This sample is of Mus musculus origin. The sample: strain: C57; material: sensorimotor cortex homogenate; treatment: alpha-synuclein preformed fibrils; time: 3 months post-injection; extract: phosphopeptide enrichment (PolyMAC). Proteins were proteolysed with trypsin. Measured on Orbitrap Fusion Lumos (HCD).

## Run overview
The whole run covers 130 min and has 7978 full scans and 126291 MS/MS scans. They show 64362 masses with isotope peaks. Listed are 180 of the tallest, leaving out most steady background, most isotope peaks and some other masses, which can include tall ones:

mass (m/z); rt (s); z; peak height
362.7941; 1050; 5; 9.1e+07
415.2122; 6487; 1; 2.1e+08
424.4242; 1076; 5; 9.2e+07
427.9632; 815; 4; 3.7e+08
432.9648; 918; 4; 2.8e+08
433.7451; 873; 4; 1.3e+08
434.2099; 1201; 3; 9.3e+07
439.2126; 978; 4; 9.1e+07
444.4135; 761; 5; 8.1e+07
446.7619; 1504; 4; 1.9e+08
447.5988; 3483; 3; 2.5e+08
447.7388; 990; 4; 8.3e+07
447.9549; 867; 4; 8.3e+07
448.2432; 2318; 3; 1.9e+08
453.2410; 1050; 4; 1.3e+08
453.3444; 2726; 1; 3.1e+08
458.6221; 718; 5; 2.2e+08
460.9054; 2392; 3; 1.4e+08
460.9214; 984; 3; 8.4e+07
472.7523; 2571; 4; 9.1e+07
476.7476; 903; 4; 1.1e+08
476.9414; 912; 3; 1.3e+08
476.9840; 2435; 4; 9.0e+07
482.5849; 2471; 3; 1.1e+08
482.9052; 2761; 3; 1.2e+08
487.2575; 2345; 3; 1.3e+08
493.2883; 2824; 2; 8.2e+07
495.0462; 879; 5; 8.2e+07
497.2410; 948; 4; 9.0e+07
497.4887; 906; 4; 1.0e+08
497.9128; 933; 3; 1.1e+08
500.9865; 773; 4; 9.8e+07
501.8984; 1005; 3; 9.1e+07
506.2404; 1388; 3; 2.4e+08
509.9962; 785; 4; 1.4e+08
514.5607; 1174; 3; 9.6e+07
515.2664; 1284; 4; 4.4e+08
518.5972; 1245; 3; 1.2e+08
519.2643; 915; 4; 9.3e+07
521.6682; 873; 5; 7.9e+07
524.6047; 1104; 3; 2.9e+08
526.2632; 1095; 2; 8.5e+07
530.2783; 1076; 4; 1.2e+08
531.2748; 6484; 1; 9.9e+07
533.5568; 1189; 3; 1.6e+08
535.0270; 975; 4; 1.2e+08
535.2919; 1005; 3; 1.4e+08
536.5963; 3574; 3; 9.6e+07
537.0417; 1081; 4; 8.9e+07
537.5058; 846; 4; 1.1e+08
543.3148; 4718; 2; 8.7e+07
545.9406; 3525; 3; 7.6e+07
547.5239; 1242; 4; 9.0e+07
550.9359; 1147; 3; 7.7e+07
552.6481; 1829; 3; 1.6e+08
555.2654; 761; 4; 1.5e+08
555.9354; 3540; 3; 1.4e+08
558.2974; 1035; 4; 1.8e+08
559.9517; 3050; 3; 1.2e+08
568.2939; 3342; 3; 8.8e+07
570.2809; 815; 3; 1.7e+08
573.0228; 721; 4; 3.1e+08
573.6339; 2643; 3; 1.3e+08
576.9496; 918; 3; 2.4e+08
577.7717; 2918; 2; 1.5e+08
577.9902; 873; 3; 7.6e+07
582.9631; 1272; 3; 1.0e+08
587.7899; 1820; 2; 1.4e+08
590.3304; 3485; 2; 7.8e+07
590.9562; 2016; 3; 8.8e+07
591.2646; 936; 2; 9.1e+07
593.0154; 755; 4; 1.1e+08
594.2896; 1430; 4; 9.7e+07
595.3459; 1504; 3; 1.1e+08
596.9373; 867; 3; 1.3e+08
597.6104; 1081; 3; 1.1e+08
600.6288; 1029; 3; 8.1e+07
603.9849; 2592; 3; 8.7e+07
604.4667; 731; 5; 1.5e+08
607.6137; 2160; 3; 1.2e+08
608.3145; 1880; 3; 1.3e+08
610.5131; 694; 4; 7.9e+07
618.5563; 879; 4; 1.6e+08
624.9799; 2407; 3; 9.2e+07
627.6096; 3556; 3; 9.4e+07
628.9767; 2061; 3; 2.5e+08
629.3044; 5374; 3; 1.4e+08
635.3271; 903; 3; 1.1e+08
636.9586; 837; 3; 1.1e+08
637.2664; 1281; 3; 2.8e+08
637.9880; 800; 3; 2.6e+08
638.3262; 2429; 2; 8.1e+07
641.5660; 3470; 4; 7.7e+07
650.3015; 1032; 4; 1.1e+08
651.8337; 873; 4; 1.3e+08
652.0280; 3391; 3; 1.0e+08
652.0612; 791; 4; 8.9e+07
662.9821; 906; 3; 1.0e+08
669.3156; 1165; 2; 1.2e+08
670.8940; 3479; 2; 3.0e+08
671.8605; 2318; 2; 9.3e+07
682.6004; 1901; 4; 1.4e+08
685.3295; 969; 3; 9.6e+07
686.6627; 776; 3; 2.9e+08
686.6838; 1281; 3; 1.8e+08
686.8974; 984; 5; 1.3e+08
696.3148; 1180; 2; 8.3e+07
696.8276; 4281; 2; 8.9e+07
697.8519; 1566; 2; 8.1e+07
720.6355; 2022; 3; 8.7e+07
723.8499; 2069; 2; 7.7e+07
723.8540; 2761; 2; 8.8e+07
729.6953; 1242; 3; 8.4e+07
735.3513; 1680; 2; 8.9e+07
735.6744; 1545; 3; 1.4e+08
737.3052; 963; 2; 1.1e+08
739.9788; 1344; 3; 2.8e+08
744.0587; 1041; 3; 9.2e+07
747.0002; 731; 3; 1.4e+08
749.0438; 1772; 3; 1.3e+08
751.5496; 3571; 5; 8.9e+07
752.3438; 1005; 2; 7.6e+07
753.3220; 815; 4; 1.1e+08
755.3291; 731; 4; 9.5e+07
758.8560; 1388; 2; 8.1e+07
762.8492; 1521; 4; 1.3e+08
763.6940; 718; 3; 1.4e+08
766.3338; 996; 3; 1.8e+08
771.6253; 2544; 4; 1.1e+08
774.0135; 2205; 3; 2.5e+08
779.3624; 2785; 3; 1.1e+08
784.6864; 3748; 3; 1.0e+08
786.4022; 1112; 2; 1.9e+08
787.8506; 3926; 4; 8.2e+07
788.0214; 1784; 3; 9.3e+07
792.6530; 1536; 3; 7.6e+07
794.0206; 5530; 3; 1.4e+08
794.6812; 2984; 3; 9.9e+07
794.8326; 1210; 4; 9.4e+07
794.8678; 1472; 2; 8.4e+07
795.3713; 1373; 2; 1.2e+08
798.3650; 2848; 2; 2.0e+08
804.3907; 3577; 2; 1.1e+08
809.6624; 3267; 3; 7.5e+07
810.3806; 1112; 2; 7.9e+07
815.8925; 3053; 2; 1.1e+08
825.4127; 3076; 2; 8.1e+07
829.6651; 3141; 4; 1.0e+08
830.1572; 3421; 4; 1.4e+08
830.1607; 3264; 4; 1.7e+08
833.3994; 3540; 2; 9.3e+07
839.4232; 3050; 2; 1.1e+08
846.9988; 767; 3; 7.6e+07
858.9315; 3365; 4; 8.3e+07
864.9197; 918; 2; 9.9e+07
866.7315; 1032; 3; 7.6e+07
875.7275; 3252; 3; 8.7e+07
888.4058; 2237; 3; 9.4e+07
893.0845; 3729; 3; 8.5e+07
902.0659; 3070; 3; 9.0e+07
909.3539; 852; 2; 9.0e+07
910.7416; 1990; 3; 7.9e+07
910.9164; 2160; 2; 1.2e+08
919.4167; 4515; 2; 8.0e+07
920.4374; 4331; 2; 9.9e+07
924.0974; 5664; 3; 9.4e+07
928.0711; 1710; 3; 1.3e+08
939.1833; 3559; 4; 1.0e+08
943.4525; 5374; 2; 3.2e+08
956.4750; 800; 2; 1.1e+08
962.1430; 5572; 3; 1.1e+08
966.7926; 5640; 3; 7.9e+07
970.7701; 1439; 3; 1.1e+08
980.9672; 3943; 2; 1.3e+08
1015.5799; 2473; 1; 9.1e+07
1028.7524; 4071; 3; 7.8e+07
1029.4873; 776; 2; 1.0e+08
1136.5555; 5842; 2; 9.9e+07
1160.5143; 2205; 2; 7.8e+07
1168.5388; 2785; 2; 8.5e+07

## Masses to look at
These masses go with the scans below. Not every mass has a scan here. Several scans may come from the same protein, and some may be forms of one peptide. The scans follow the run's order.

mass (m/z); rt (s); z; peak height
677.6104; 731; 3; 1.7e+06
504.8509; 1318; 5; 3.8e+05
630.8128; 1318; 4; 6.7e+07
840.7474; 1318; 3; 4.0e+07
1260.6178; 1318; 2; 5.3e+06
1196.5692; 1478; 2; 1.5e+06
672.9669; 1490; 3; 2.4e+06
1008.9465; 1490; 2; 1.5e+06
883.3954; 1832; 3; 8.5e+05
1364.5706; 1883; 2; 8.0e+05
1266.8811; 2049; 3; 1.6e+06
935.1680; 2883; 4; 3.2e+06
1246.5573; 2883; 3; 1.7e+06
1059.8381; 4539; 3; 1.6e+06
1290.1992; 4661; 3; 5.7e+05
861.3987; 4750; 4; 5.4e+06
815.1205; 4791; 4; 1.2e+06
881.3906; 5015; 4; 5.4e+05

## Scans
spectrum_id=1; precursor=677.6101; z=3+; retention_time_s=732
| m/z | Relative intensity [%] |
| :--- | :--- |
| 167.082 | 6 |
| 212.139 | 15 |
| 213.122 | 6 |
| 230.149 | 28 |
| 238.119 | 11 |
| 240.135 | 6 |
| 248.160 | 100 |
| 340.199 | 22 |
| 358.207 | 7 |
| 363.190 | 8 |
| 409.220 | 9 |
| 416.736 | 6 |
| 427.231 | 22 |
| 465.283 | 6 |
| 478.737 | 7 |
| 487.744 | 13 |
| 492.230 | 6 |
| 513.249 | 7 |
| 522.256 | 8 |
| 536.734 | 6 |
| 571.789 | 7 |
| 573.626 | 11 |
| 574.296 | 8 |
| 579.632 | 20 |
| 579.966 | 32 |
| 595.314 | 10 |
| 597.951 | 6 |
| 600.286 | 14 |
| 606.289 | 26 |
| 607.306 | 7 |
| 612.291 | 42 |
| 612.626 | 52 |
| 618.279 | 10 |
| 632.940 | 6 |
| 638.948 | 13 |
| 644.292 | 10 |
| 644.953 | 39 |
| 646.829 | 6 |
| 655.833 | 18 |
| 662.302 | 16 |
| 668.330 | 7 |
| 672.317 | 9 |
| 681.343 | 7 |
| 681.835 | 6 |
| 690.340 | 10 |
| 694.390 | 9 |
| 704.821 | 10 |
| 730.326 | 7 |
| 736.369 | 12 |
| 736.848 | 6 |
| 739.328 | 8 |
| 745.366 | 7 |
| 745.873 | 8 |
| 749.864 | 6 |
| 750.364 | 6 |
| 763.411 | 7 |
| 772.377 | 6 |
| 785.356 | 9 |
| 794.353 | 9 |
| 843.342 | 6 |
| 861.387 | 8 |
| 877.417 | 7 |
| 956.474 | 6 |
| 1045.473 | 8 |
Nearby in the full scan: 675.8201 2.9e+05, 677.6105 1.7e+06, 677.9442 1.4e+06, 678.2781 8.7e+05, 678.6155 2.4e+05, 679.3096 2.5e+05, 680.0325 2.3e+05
Match: AGTKS[+79.9663]PAVS[+79.9663]PSKT[+79.9663]SEDTK
Estimated confidence: 0.50
Next best: AGTKS[+79.9663]PAVS[+79.9663]PSKTS[+79.9663]EDTK, 0.45
Same sequence; the site is what is uncertain.
Source protein: Beta-adducin (Add2, Q9QYB8)
What each peak is, assuming the first: 230.149 y2-H2O | 248.160 y2 | 340.199 b4-H2O | 358.207 b4 | 363.190 y3 | 427.231 b5-H3PO4 | 487.744 y9-H3PO4 2+ | 492.230 y4 | 536.734 y9 2+ | 595.314 b7-H3PO4 | 644.953 p-H3PO4 3+ | 662.302 y6-H3PO4 | 694.390 b8-H3PO4 | 704.821 y13-H3PO4 2+ | 843.342 b16-H3PO4 2+ | 861.387 b9-H3PO4 | 877.417 y8-H3PO4 | 1045.473 b11-H3PO4

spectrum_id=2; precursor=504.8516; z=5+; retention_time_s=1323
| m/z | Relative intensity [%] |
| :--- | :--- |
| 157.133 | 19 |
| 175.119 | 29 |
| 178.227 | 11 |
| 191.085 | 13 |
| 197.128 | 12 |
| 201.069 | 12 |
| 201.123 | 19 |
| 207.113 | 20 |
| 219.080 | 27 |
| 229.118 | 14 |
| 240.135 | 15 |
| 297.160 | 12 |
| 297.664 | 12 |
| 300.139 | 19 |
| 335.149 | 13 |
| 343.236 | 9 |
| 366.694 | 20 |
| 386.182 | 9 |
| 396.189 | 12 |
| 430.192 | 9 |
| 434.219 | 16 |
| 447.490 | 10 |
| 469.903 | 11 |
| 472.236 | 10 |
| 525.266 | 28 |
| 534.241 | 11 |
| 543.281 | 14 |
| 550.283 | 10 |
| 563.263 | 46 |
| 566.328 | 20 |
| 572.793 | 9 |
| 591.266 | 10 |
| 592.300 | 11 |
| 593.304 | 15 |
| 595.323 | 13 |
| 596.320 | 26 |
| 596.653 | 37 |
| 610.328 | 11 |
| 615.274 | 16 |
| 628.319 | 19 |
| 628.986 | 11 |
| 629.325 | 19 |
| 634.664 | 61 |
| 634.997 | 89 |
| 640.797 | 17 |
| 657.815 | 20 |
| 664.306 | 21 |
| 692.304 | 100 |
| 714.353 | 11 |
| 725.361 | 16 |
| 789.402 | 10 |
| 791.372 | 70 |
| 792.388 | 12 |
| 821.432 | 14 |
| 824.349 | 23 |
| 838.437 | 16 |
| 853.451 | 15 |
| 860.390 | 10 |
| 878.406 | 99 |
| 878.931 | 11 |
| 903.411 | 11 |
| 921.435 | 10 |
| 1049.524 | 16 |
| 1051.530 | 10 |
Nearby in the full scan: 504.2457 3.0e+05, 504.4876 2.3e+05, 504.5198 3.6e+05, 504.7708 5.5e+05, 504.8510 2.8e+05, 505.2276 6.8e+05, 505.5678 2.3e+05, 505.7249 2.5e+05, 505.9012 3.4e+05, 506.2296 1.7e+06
Match: KLEQEQEGEKDIATEKPGS[+79.9663]PVK
Estimated confidence: 0.90
Source protein: Beta-adducin (Add2, Q9QYB8)
What each peak is: 343.236 y3 | 434.219 b7-H2O 2+ | 566.328 y6-H3PO4 | 610.328 b5-H2O | 628.319 b5 | 657.815 b11 2+ | 664.306 y6 | 714.353 b12 2+ | 725.361 y13 2+ | 791.372 b14-H2O 2+ | 792.388 y7 | 903.411 y8-H2O | 921.435 y8

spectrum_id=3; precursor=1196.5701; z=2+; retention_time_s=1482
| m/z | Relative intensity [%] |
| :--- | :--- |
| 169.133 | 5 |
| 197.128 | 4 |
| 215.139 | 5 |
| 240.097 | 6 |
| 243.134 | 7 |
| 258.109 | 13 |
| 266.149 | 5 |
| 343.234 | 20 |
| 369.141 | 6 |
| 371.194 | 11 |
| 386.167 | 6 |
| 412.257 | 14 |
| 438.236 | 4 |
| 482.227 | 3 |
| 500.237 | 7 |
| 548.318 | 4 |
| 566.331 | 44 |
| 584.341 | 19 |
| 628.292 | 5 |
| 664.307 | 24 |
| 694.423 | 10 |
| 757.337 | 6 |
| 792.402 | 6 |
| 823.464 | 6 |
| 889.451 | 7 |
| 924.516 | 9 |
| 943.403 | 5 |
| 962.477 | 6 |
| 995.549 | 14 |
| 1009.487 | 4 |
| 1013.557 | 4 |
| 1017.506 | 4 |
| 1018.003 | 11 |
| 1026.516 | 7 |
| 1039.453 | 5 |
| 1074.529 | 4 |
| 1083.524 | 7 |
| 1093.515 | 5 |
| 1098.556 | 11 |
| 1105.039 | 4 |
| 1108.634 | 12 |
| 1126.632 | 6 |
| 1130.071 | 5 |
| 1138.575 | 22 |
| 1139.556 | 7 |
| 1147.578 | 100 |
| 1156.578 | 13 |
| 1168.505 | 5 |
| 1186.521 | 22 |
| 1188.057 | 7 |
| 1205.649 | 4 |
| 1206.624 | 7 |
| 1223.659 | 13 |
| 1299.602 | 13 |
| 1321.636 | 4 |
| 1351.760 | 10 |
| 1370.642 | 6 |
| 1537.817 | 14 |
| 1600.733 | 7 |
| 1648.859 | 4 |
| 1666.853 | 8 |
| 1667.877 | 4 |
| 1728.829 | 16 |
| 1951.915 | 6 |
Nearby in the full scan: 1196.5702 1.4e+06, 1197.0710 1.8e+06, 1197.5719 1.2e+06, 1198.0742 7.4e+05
Compared with scan 2, this peptide measures about 128.10 Da lighter. The peaks in common include scan 2's y3, y6 and y7.
Match: LEQEQEGEKDIATEKPGS[+79.9663]PVK
Estimated confidence: 0.99
Source protein: Beta-adducin (Add2, Q9QYB8)
What each peak is: 169.133 int PV-CO | 197.128 int PV | 215.139 a2 | 240.097 int EQ-H2O | 243.134 b2 | 258.109 int EQ | 343.234 y3 | 371.194 b3 | 386.167 int QEQ | 412.257 y4-H3PO4 | 482.227 b4-H2O | 500.237 b4 | 566.331 y6-H3PO4 | 628.292 b5 | 664.307 y6 | 694.423 y7-H3PO4 | 757.337 b6 | 792.402 y7 | 823.464 y8-H3PO4 | 924.516 y9-H3PO4 | 943.403 b8 | 962.477 y18-H3PO4 2+ | 995.549 y10-H3PO4 | 1026.516 y19-H3PO4 2+ | 1074.529 b20-H3PO4 2+ | 1108.634 y11-H3PO4 | 1147.578 p-H3PO4 2+ | 1168.505 b10-H2O | 1186.521 b10 | 1188.057 p-NH3 2+ | 1206.624 y11 | 1223.659 y12-H3PO4 | 1299.602 b11 | 1321.636 y12 | 1351.760 y13-H3PO4 | 1370.642 b12 | 1537.817 y15-H3PO4 | 1600.733 b14 | 1666.853 y16-H3PO4 | 1728.829 b15 | 1951.915 b18-H3PO4

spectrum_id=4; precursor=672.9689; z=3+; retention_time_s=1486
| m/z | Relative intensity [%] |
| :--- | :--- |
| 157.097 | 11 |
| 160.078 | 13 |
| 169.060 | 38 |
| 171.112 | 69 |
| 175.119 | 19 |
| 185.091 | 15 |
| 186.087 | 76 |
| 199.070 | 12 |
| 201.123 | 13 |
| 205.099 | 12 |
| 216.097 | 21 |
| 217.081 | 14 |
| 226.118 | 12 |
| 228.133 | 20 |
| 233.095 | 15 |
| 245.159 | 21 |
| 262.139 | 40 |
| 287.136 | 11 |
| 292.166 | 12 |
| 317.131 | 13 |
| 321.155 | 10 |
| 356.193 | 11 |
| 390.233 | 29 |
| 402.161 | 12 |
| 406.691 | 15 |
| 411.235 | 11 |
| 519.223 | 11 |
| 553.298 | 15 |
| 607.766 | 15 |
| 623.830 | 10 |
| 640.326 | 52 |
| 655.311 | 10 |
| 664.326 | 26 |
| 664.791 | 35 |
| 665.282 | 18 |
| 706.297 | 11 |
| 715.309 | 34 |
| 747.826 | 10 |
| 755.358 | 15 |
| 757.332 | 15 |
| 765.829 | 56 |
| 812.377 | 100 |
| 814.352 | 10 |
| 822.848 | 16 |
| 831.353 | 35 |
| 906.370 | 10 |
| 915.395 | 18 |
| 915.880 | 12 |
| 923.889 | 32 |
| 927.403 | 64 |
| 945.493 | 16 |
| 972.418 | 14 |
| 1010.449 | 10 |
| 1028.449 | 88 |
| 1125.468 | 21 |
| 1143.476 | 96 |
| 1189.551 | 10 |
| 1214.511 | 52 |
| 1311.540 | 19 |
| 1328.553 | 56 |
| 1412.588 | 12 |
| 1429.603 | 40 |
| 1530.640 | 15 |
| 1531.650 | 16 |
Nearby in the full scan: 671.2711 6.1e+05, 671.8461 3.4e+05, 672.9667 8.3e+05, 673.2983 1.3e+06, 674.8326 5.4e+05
Match: GLGQMTTNADTDGDSYKDK
Estimated confidence: 0.99
Source protein: Beta-adducin (Add2, Q9QYB8)
What each peak is: 171.112 b2 | 186.087 int GQ | 199.070 int DT-H2O | 205.099 int MT-CO | 216.097 int TN | 217.081 int DT | 228.133 b3 | 233.095 int MT | 262.139 y2 | 287.136 int TNA | 292.166 int YK | 356.193 b4 | 390.233 y3 | 402.161 int TNAD | 406.691 y7 2+ | 553.298 y4 | 607.766 y11 2+ | 640.326 y5 | 706.297 y13-H2O 2+ | 715.309 y13 2+ | 755.358 y6 | 765.829 y14 2+ | 812.377 y7 | 831.353 y15 2+ | 923.889 y17 2+ | 927.403 y8 | 1010.449 y9-H2O | 1028.449 y9 | 1125.468 y10-H2O | 1143.476 y10 | 1214.511 y11 | 1311.540 y12-NH3 | 1328.553 y12 | 1412.588 y13-NH3 | 1429.603 y13 | 1530.640 y14 | 1531.650 y14 isotope

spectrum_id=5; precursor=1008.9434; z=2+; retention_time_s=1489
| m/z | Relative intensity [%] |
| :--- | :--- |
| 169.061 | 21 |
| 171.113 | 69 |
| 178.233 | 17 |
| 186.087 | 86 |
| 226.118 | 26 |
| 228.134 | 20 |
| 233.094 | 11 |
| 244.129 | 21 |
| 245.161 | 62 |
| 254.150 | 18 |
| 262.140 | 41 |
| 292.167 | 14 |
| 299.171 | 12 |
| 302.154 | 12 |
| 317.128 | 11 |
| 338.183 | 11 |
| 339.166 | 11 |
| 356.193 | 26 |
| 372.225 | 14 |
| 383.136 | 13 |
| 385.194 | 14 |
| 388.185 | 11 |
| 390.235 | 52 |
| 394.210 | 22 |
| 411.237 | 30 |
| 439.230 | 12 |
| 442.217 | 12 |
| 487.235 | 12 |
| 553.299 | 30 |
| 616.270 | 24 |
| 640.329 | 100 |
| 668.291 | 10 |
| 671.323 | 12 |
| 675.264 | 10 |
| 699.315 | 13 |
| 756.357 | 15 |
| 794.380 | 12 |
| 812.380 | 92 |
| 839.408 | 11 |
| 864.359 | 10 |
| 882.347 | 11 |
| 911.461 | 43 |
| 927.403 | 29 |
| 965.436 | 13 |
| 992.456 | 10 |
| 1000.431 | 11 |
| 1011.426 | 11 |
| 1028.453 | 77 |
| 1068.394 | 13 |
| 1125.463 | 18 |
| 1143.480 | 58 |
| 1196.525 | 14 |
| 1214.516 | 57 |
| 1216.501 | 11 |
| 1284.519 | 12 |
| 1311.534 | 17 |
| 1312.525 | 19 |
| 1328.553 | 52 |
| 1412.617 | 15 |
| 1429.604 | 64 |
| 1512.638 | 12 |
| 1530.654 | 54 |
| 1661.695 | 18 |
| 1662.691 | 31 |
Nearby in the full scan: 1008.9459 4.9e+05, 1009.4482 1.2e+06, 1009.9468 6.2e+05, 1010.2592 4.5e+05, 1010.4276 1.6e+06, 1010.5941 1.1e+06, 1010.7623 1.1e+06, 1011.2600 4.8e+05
The same neutral mass as scan 4, at another charge and at about the same time. The peaks in common include that scan's y7, y8, y9, y10, y11, y12, y13 and y14.
Match: GLGQMTTNADTDGDSYKDK
Estimated confidence: 0.99
Source protein: Beta-adducin (Add2, Q9QYB8)
What each peak is: 171.113 b2 | 186.087 int GQ | 228.134 b3 | 233.094 int MT | 244.129 y2-H2O | 262.140 y2 | 292.167 int YK | 299.171 int LGQ | 317.128 int GQM | 338.183 b4-H2O | 339.166 b4-NH3 | 356.193 b4 | 372.225 y3-H2O | 388.185 int TTNA | 390.235 y3 | 487.235 b5 | 553.299 y4 | 640.329 y5 | 671.323 b7-H2O | 812.380 y7 | 927.403 y8 | 1000.431 p-NH3 2+ | 1011.426 y9-NH3 | 1028.453 y9 | 1125.463 y10-H2O | 1143.480 y10 | 1214.516 y11 | 1311.534 y12-NH3 | 1328.553 y12 | 1429.604 y13 | 1512.638 y14-H2O | 1530.654 y14 | 1661.695 y15 | 1662.691 y15 isotope

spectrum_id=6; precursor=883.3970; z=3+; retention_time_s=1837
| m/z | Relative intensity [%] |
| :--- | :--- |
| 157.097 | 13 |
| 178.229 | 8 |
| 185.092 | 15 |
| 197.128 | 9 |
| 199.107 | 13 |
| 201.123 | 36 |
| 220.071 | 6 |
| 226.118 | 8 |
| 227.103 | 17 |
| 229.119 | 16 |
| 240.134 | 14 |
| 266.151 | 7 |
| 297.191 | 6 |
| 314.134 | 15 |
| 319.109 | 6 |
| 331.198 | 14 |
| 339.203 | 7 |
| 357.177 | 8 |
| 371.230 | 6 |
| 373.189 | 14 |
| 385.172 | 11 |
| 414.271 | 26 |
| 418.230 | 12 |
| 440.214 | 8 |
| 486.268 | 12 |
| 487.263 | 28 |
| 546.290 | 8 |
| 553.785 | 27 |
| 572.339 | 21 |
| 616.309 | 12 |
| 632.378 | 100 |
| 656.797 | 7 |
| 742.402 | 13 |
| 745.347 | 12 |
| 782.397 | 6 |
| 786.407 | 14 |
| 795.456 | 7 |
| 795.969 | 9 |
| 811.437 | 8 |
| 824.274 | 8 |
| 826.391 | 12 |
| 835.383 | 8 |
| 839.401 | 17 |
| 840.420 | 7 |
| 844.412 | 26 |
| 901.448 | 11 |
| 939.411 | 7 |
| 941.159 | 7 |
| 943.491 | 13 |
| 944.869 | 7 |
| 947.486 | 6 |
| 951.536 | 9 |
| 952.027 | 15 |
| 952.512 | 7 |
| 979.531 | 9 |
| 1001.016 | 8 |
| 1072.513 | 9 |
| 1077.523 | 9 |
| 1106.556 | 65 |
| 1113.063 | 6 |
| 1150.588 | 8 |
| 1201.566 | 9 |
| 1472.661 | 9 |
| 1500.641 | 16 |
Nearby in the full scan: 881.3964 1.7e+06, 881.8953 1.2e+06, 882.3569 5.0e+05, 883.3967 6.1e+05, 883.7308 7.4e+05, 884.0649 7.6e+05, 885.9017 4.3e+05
Match: DIATEKPGS[+79.9663]PVKST[+79.9663]PAS[+79.9663]PVQSPSK
Estimated confidence: 0.40
Next best: DIATEKPGS[+79.9663]PVKS[+79.9663]TPAS[+79.9663]PVQSPSK, 0.25; DIAT[+79.9663]EKPGSPVKST[+79.9663]PAS[+79.9663]PVQSPSK, 0.10; DIAT[+79.9663]EKPGSPVKS[+79.9663]TPAS[+79.9663]PVQSPSK, 0.05
Same sequence; the site is what is uncertain.
Source protein: Beta-adducin (Add2, Q9QYB8), if the peptide is right
What each peak is, assuming the first: 157.097 y3-H2O 2+ | 201.123 a2 | 229.119 b2 | 331.198 y3 | 418.230 y4 | 546.290 y5 | 742.402 y7 | 811.437 y8-H3PO4 | 835.383 y15 2+ | 979.531 y10-H3PO4

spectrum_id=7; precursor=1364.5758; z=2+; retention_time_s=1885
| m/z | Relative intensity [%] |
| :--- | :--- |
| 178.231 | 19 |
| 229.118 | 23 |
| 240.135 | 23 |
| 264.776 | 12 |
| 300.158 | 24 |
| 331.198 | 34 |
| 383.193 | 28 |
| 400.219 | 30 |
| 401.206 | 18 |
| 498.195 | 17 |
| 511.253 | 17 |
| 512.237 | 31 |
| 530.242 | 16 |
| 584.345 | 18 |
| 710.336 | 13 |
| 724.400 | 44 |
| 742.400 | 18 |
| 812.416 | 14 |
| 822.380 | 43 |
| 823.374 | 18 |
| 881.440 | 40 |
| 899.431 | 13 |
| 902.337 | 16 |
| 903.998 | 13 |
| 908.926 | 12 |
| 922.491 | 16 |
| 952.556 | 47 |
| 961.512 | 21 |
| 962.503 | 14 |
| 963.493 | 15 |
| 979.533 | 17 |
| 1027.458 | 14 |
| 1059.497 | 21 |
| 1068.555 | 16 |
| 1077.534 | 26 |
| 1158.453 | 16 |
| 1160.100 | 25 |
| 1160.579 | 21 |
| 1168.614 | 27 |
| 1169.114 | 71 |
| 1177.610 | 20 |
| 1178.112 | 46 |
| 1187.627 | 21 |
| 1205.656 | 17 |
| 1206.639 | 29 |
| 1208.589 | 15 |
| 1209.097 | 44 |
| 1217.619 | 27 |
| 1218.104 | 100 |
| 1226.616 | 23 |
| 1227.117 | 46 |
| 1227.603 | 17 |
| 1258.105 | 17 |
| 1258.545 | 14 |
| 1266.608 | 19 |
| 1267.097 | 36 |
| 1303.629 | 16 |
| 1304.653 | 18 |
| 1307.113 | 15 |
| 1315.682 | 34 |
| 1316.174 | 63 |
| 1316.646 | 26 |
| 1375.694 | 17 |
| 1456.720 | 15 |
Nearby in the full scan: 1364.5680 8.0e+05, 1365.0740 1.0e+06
Match: DIATEKPGS[+79.9663]PVKST[+79.9663]PAS[+79.9663]PVQS[+79.9663]PSK
Estimated confidence: 0.40
Next best: DIATEKPGS[+79.9663]PVKS[+79.9663]TPAS[+79.9663]PVQS[+79.9663]PSK, 0.25; DIATEKPGS[+79.9663]PVKS[+79.9663]T[+79.9663]PASPVQS[+79.9663]PSK, 0.10
Same sequence; the site is what is uncertain.
Source protein: Beta-adducin (Add2, Q9QYB8), if the peptide is right
What each peak is, assuming the first: 229.118 b2 | 300.158 b3 | 331.198 y3 | 383.193 b4-H2O | 400.219 y4-H3PO4 | 401.206 b4 | 498.195 y4 | 512.237 b5-H2O | 530.242 b5 | 724.400 y7-H3PO4 | 812.416 b8 | 822.380 y7 | 881.440 b9-H3PO4 | 1059.497 y10-H3PO4 | 1205.656 b12-H3PO4 | 1303.629 b12

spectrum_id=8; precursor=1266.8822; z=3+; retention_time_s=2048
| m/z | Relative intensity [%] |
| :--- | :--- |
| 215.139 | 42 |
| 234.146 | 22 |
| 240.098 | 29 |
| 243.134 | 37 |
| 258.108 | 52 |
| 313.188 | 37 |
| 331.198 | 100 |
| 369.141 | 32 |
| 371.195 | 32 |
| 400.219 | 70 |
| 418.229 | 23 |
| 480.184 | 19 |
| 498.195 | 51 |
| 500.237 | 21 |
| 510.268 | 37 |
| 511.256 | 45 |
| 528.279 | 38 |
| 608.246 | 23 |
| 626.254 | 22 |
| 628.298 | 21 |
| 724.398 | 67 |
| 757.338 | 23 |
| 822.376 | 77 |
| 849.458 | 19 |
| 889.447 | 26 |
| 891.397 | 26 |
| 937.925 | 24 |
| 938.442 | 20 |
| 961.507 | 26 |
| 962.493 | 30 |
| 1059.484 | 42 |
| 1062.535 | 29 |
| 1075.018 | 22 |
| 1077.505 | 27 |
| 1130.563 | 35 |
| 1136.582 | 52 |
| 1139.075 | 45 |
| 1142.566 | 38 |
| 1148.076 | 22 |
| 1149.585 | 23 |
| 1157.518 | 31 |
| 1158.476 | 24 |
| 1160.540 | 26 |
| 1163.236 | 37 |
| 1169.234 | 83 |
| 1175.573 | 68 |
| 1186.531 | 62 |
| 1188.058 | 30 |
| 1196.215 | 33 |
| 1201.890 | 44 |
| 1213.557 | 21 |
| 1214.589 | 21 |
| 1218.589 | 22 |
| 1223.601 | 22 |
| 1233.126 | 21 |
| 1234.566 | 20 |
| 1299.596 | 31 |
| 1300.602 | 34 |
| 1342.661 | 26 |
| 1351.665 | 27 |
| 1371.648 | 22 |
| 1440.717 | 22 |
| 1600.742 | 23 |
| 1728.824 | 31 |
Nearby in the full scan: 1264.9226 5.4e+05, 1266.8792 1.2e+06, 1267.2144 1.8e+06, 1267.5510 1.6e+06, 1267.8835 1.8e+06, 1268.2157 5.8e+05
Match: LEQEQEGEKDIATEKPGS[+79.9663]PVKS[+79.9663]TPAS[+79.9663]PVQS[+79.9663]PSK
Estimated confidence: 0.45
Next best: LEQEQEGEKDIATEKPGSPVKS[+79.9663]T[+79.9663]PAS[+79.9663]PVQS[+79.9663]PSK, 0.15; LEQEQEGEKDIATEKPGS[+79.9663]PVKST[+79.9663]PAS[+79.9663]PVQS[+79.9663]PSK, 0.10; LEQEQEGEKDIATEKPGS[+79.9663]PVKS[+79.9663]TPAS[+79.9663]PVQSPS[+79.9663]K, 0.10
Same sequence; the site is what is uncertain.
Source protein: Beta-adducin (Add2, Q9QYB8), if the peptide is right
What each peak is, assuming the first: 215.139 a2 | 234.146 y2 | 240.098 int EQ-H2O | 243.134 b2 | 258.108 int EQ | 313.188 y3-H2O | 331.198 y3 | 371.195 b3 | 400.219 y4-H3PO4 | 480.184 y4-H2O | 498.195 y4 | 500.237 b4 | 528.279 y5-H3PO4 | 608.246 y5-H2O | 626.254 y5 | 628.298 b5 | 724.398 y7-H3PO4 | 757.338 b6 | 822.376 y7 | 891.397 y8-H3PO4 | 1059.484 y10-H3PO4 | 1160.540 y11-H3PO4 | 1186.531 b10 | 1299.596 b11 | 1300.602 b11 isotope | 1600.742 b14 | 1728.824 b15

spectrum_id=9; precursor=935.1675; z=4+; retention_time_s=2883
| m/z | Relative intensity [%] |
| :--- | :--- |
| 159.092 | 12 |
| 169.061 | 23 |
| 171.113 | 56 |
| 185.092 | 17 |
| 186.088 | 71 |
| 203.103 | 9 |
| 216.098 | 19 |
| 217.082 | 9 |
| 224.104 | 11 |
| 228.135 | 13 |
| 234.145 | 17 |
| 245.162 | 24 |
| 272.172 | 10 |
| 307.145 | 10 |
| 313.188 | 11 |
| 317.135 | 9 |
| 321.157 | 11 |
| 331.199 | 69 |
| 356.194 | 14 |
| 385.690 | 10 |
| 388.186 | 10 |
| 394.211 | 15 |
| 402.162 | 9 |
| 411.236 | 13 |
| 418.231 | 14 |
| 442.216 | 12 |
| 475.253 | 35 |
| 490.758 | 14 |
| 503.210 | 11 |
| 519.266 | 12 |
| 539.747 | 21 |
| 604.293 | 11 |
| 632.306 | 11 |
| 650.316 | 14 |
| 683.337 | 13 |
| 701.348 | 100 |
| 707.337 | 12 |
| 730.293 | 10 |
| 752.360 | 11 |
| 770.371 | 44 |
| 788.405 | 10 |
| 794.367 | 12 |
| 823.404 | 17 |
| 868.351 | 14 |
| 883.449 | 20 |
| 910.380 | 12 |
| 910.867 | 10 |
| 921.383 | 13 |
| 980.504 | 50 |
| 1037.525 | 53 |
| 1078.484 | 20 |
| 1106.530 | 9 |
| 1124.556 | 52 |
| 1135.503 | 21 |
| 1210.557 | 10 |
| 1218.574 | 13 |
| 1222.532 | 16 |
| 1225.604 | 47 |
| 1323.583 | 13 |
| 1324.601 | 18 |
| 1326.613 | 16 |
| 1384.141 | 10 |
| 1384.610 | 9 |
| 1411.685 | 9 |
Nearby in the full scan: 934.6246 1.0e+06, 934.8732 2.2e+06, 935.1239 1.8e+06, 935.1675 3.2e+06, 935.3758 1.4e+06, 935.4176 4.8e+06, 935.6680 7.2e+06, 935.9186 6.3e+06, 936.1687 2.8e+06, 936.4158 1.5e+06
Compared with scan 4, this peptide measures about 1720.76 Da heavier. Recurring here: that scan's b2, b3 and b4.
Match: GLGQMTTNADTDGDSYKDKTESVTSGPLS[+79.9663]PEGSPSK
Estimated confidence: 0.90
Source protein: Beta-adducin (Add2, Q9QYB8)
What each peak is: 171.113 b2 | 185.092 int SP | 186.088 int GQ | 203.103 int TT | 216.098 int TN | 217.082 int DT | 228.135 b3 | 234.145 y2 | 313.188 y3-H2O | 331.199 y3 | 356.194 b4 | 385.690 y8-H3PO4 2+ | 388.186 int TTNA | 402.162 int TNAD | 418.231 y4 | 475.253 y5 | 490.758 y10-H3PO4 2+ | 519.266 y11-H3PO4 2+ | 539.747 y10 2+ | 604.293 y6 | 683.337 y7-H2O | 701.348 y7 | 770.371 y8-H3PO4 | 868.351 y8 | 883.449 y9-H3PO4 | 980.504 y10-H3PO4 | 1037.525 y11-H3PO4 | 1078.484 y10 | 1124.556 y12-H3PO4 | 1135.503 y11 | 1222.532 y12 | 1225.604 y13-H3PO4 | 1323.583 y13 | 1324.601 y25 2+

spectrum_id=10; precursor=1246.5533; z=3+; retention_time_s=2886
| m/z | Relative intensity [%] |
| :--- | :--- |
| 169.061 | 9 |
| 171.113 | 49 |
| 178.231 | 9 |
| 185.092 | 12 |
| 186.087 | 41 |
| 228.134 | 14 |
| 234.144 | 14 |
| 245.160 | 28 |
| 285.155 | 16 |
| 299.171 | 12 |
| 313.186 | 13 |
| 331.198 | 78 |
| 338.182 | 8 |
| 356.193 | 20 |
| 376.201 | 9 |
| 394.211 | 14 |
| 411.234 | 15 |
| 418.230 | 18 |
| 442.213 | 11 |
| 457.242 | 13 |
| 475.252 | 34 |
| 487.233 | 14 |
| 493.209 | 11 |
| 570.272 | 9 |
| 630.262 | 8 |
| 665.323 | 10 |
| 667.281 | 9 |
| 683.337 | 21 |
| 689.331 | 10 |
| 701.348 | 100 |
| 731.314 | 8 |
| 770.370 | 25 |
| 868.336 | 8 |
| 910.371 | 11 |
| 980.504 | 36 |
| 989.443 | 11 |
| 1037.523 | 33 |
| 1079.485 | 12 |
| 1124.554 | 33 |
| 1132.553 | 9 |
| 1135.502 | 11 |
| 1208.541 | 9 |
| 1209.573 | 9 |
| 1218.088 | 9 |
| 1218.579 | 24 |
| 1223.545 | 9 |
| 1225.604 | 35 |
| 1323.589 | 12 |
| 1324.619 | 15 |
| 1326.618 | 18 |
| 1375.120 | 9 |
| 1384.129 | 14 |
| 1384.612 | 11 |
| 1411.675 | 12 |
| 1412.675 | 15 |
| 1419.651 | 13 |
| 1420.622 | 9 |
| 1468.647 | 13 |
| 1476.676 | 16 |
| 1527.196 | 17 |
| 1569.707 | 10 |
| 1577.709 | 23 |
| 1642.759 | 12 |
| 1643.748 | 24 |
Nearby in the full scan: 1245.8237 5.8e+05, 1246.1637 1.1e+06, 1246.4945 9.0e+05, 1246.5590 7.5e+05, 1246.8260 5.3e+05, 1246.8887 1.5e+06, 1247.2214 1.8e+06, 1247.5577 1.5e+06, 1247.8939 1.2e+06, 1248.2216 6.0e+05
Same neutral mass as scan 9, in a different charge state and at about the same time. Shared peaks include that scan's y2, y3, y4, y5, y7, y8, y11 and y13.
Match: GLGQMTTNADTDGDSYKDKTESVTSGPLS[+79.9663]PEGSPSK
Estimated confidence: 0.90
Source protein: Beta-adducin (Add2, Q9QYB8)
What each peak is: 171.113 b2 | 185.092 int SP | 186.087 int GQ | 228.134 b3 | 234.144 y2 | 299.171 int LGQ | 313.186 y3-H2O | 331.198 y3 | 338.182 b4-H2O | 356.193 b4 | 418.230 y4 | 457.242 y5-H2O | 475.252 y5 | 487.233 b5 | 570.272 b6-H2O | 683.337 y7-H2O | 689.331 b7 | 701.348 y7 | 770.370 y8-H3PO4 | 868.336 y8 | 980.504 y10-H3PO4 | 989.443 b10 | 1037.523 y11-H3PO4 | 1124.554 y12-H3PO4 | 1135.502 y11 | 1218.088 y24-H3PO4 2+ | 1225.604 y13-H3PO4 | 1323.589 y13 | 1375.120 y26 2+ | 1642.759 y32-H3PO4 2+

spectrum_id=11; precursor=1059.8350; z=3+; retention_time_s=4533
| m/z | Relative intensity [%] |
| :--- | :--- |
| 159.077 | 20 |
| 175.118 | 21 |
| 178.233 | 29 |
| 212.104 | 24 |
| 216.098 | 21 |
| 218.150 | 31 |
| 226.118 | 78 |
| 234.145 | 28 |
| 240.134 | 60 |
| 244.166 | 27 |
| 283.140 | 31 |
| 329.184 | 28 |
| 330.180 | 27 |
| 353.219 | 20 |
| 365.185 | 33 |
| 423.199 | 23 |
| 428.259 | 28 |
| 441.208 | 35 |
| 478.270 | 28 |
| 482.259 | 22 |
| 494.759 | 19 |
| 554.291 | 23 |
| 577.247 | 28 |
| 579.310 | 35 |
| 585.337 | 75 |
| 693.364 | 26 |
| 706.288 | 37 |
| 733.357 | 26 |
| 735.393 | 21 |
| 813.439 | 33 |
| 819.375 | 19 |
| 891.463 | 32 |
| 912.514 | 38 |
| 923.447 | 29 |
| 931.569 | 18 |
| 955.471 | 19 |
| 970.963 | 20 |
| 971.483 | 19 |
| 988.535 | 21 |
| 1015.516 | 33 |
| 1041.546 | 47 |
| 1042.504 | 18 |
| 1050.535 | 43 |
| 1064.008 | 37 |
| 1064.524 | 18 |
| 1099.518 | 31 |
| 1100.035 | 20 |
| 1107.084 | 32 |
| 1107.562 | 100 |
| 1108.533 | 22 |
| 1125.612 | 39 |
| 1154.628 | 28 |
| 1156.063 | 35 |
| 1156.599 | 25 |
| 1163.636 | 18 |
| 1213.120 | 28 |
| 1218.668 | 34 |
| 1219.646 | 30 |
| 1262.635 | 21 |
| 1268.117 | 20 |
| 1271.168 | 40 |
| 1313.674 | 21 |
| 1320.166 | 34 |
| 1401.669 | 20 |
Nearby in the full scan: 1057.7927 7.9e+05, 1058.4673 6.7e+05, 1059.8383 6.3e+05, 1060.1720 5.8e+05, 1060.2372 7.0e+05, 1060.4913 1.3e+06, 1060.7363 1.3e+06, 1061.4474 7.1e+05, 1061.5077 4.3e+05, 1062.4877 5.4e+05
Match: SAGPQSQLLASVIAEKSRS[+79.9663]PS[+79.9663]TESQLMSK
Estimated confidence: 0.40
Next best: SAGPQSQLLASVIAEKS[+79.9663]RS[+79.9663]PSTESQLMSK, 0.25; SAGPQSQLLASVIAEKS[+79.9663]RSPS[+79.9663]TESQLMSK, 0.10; SAGPQSQLLASVIAEKSRS[+79.9663]PST[+79.9663]ESQLMSK, 0.05
Same sequence; the site is what is uncertain.
Source protein: Beta-adducin (Add2, Q9QYB8), if the peptide is right
What each peak is, assuming the first: 159.077 b2 | 216.098 b3 | 226.118 int AGP | 234.145 y2 | 283.140 int GPQ | 329.184 int SQL | 365.185 y3 | 423.199 b5-H2O | 441.208 b5 | 478.270 y4 | 554.291 int PQSQL | 693.364 y6 | 912.514 b18 2+ | 923.447 y8 | 970.963 y17-H3PO4 2+ | 1064.008 y19-H3PO4 2+ | 1156.063 y21-H3PO4 2+ | 1320.166 y24-H3PO4 2+

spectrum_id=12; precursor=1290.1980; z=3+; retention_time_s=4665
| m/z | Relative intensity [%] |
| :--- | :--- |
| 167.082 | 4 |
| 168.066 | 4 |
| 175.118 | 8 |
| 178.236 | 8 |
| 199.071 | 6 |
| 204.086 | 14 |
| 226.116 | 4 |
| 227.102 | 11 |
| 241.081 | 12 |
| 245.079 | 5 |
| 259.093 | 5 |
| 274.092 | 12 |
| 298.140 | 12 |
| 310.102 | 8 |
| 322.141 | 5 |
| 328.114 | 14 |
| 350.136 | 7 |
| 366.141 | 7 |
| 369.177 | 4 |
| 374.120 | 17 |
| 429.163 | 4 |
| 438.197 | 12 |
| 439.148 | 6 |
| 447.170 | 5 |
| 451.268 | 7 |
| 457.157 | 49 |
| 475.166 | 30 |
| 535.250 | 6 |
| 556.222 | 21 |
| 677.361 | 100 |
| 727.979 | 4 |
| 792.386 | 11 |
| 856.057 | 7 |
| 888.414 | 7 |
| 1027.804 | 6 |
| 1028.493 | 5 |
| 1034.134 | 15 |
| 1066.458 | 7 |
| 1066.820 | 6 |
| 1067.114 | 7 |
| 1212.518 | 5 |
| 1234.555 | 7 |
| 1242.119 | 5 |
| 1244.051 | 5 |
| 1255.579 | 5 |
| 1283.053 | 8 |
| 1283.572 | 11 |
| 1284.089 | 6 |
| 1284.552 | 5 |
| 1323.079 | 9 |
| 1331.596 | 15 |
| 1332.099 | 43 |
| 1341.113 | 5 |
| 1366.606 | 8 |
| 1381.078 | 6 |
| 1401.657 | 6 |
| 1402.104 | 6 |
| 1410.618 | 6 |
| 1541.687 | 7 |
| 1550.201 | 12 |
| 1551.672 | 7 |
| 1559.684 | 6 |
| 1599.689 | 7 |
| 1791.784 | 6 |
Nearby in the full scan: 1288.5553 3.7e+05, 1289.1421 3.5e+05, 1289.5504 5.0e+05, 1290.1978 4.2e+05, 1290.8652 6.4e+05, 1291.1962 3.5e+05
Match: [+42.0106]-SEDTVPEAAS[+79.9663]PPPS[+79.9663]QGQHYFDRFSEDDPEYLR
Estimated confidence: 0.75
Next best: [+42.0106]-SEDTVPEAAS[+79.9663]PPPSQGQHYFDRFS[+79.9663]EDDPEYLR, 0.10
Same sequence; the site is what is uncertain.
Source protein: Beta-adducin (Add2, Q9QYB8)
What each peak is, assuming the first: 175.118 y1 | 227.102 int PE | 241.081 b2-H2O | 245.079 int ED | 259.093 b2 | 298.140 int PEA | 328.114 int DDP | 369.177 int PEAA | 374.120 b3 | 447.170 a4 | 451.268 y3 | 457.157 b4-H2O | 475.166 b4 | 556.222 b5-H2O | 677.361 y5 | 792.386 y6 | 1234.555 y20-H3PO4 2+ | 1331.596 y22-H3PO4 2+ | 1332.099 y22-H3PO4 2+ isotope | 1541.687 y12

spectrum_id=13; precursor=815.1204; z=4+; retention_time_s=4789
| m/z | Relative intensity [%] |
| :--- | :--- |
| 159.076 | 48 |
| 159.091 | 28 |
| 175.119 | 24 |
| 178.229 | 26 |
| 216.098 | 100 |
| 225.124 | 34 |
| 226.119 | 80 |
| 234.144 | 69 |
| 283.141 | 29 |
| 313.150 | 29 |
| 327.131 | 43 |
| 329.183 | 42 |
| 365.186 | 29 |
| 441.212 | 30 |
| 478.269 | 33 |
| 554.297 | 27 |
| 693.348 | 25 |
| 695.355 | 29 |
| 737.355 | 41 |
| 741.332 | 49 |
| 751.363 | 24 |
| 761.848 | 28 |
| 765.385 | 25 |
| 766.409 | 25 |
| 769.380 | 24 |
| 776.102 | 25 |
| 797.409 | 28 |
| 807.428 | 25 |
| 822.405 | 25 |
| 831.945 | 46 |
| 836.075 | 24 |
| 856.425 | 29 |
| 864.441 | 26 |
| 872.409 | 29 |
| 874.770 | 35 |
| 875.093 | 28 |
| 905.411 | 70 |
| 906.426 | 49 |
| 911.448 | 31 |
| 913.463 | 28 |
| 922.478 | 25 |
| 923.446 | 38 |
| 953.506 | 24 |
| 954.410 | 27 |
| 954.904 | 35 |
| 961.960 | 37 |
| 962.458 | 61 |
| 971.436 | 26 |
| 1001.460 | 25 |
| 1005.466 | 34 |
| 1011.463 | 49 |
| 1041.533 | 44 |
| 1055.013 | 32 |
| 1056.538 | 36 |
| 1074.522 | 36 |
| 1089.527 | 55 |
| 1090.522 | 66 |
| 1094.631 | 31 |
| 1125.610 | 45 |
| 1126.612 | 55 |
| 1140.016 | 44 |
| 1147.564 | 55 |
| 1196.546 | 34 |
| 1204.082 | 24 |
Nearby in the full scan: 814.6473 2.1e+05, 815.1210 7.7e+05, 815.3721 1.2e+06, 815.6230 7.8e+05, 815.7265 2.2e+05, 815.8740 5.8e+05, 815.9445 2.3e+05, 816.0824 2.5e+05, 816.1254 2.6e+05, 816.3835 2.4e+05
Match: SAGPQSQLLASVIAEKS[+79.9663]RS[+79.9663]PS[+79.9663]TESQLMSK
Estimated confidence: 0.65
Next best: SAGPQSQLLAS[+79.9663]VIAEKSRS[+79.9663]PS[+79.9663]TESQLMSK, 0.15
Same sequence; the site is what is uncertain.
Source protein: Beta-adducin (Add2, Q9QYB8), if the peptide is right
What each peak is, assuming the first: 159.076 b2 | 216.098 b3 | 226.119 int AGP | 234.144 y2 | 283.141 int GPQ | 313.150 b4 | 329.183 int SQL | 365.186 y3 | 441.212 b5 | 478.269 y4 | 693.348 y6 | 751.363 b8-H2O | 769.380 b8 | 822.405 y7 | 864.441 b9-H2O | 906.426 y8-NH3 | 923.446 y8 | 953.506 b10 | 954.410 y16-H3PO4 2+ | 954.904 y16-H3PO4 2+ isotope | 1089.527 y10-H3PO4 | 1090.522 y10-H3PO4 isotope

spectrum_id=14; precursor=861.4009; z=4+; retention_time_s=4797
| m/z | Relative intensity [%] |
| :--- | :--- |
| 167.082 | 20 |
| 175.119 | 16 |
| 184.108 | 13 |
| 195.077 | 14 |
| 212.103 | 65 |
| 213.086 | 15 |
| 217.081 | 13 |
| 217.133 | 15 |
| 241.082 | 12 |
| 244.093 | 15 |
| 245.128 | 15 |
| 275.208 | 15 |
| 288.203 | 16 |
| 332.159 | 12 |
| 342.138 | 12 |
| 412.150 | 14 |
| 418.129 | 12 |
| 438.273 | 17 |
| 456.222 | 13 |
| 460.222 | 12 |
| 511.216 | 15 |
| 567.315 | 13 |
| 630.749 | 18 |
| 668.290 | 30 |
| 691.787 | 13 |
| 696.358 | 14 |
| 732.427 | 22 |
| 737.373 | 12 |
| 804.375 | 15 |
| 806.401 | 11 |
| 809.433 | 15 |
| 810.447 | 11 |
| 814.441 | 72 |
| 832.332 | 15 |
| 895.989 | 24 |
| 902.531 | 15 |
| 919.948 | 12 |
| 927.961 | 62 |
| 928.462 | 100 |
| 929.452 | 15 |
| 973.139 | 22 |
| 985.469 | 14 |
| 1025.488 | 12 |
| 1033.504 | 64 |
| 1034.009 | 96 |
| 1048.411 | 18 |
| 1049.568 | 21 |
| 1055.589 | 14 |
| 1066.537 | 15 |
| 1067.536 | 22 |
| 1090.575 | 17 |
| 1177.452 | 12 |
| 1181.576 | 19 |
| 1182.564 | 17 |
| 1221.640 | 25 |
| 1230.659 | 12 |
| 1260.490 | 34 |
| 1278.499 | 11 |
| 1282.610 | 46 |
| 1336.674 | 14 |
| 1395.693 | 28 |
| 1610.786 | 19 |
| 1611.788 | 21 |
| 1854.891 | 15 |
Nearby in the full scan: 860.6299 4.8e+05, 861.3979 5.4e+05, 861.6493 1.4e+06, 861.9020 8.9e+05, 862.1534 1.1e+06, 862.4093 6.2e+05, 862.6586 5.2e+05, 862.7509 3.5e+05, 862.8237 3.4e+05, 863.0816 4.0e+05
Match: GDADTKDESEETVPNPFSQLTDQELEEYKK
Estimated confidence: 0.99
Source protein: Beta-adducin (Add2, Q9QYB8)
What each peak is: 244.093 b3 | 275.208 y2 | 332.159 int PFS | 438.273 y3 | 456.222 int PNPF | 460.222 int PFSQ | 567.315 y4 | 630.749 b12-H2O 2+ | 696.358 y5 | 809.433 y6 | 832.332 b8 | 927.961 y15 2+ | 928.462 y15 2+ isotope | 1033.504 y17 2+ | 1034.009 y17 2+ isotope | 1048.411 b10 | 1066.537 y8 | 1177.452 b11 | 1181.576 y9 | 1260.490 b12-H2O | 1278.499 b12 | 1282.610 y10 | 1395.693 y11 | 1610.786 y13 | 1611.788 y13 isotope | 1854.891 y15

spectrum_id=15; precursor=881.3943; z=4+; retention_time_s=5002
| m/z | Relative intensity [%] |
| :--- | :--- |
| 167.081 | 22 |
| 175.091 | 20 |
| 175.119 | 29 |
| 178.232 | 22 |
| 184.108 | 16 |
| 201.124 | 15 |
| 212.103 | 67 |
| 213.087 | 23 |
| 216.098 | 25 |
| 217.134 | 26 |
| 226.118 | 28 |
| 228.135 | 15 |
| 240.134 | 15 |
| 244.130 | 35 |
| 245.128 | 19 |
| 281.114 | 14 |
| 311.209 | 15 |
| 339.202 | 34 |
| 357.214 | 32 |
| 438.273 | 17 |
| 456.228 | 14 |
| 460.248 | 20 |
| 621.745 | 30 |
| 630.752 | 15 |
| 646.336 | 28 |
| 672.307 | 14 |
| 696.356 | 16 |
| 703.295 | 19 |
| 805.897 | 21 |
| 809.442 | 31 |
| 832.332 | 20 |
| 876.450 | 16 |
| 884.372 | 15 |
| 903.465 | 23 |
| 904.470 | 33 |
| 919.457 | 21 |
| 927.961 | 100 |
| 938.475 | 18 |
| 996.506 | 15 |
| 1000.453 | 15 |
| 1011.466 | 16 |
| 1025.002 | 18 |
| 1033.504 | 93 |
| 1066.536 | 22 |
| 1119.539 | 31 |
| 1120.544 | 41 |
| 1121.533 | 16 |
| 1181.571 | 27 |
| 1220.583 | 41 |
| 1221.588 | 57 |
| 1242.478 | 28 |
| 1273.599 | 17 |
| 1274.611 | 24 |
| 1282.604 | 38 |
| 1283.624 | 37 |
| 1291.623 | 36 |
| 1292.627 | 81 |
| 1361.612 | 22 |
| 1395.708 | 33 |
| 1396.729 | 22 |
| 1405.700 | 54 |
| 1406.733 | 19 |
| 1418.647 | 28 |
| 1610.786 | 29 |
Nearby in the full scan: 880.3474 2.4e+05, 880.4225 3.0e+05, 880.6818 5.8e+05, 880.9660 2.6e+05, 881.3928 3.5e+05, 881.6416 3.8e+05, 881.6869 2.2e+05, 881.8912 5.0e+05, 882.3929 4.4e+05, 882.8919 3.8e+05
Against scan 14, this peptide measures about 79.97 Da heavier. Recurring here: that scan's y6, y8, y9, y10, y11, y13, y15 2+ and y17 2+.
Match: GDADTKDES[+79.9663]EETVPNPFSQLTDQELEEYKK
Estimated confidence: 0.65
Next best: GDADTKDESEET[+79.9663]VPNPFSQLTDQELEEYKK, 0.20
Same sequence; the site is what is uncertain.
Source protein: Beta-adducin (Add2, Q9QYB8)
What each peak is, assuming the first: 216.098 a3 | 438.273 y3 | 456.228 int PNPF | 630.752 b12-H3PO4 2+ | 696.356 y5 | 703.295 b7 | 805.897 y13 2+ | 809.442 y6 | 832.332 b8 | 919.457 y15-NH3 2+ | 927.961 y15 2+ | 938.475 y7 | 1025.002 y17-NH3 2+ | 1033.504 y17 2+ | 1066.536 y8 | 1181.571 y9 | 1282.604 y10 | 1395.708 y11 | 1610.786 y13
Apparently also in the isolation window: AATIIATSEGSLWGLDR (2+, m/z 880.97): 175.119 y1 | 244.130 b3 | 357.214 b4 | 460.248 y4 | 903.465 y8 | 1119.539 y10 | 1220.583 y11 | 1291.623 y12

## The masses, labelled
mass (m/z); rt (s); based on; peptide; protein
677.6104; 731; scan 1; AGTKS[+79.9663]PAVS[+79.9663]PSKT[+79.9663]SEDTK (site uncertain); Add2
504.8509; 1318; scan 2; KLEQEQEGEKDIATEKPGS[+79.9663]PVK; Add2
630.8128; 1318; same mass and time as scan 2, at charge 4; KLEQEQEGEKDIATEKPGS[+79.9663]PVK; Add2
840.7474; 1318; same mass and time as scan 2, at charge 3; KLEQEQEGEKDIATEKPGS[+79.9663]PVK; Add2
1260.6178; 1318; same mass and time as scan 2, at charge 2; KLEQEQEGEKDIATEKPGS[+79.9663]PVK; Add2
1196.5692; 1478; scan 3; LEQEQEGEKDIATEKPGS[+79.9663]PVK; Add2
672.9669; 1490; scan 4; GLGQMTTNADTDGDSYKDK; Add2
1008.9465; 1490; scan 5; GLGQMTTNADTDGDSYKDK; Add2
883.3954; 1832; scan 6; DIATEKPGS[+79.9663]PVKST[+79.9663]PAS[+79.9663]PVQSPSK (only a guess); Add2, if the peptide is right
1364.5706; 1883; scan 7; DIATEKPGS[+79.9663]PVKST[+79.9663]PAS[+79.9663]PVQS[+79.9663]PSK (only a guess); Add2, if the peptide is right
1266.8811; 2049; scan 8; LEQEQEGEKDIATEKPGS[+79.9663]PVKS[+79.9663]TPAS[+79.9663]PVQS[+79.9663]PSK (only a guess); Add2, if the peptide is right
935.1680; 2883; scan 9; GLGQMTTNADTDGDSYKDKTESVTSGPLS[+79.9663]PEGSPSK; Add2
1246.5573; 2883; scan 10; GLGQMTTNADTDGDSYKDKTESVTSGPLS[+79.9663]PEGSPSK; Add2
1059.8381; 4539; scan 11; SAGPQSQLLASVIAEKSRS[+79.9663]PS[+79.9663]TESQLMSK (only a guess); Add2, if the peptide is right
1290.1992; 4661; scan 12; [+42.0106]-SEDTVPEAAS[+79.9663]PPPS[+79.9663]QGQHYFDRFSEDDPEYLR (site uncertain); Add2
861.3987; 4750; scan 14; GDADTKDESEETVPNPFSQLTDQELEEYKK; Add2
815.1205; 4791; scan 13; SAGPQSQLLASVIAEKS[+79.9663]RS[+79.9663]PS[+79.9663]TESQLMSK (uncertain); Add2, if the peptide is right
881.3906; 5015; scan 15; GDADTKDES[+79.9663]EETVPNPFSQLTDQELEEYKK (site uncertain); Add2

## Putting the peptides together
- Scans 1, 2, 3, 4, 5, 9, 10, 12, 14 and 15: 7 peptides of Beta-adducin (Add2, Q9QYB8). These scans cover residues 2-33, 541-570, 576-597, 610-627 and 664-699 of its 725 residues. Scans 6, 7, 8, 11 and 13 may belong here too.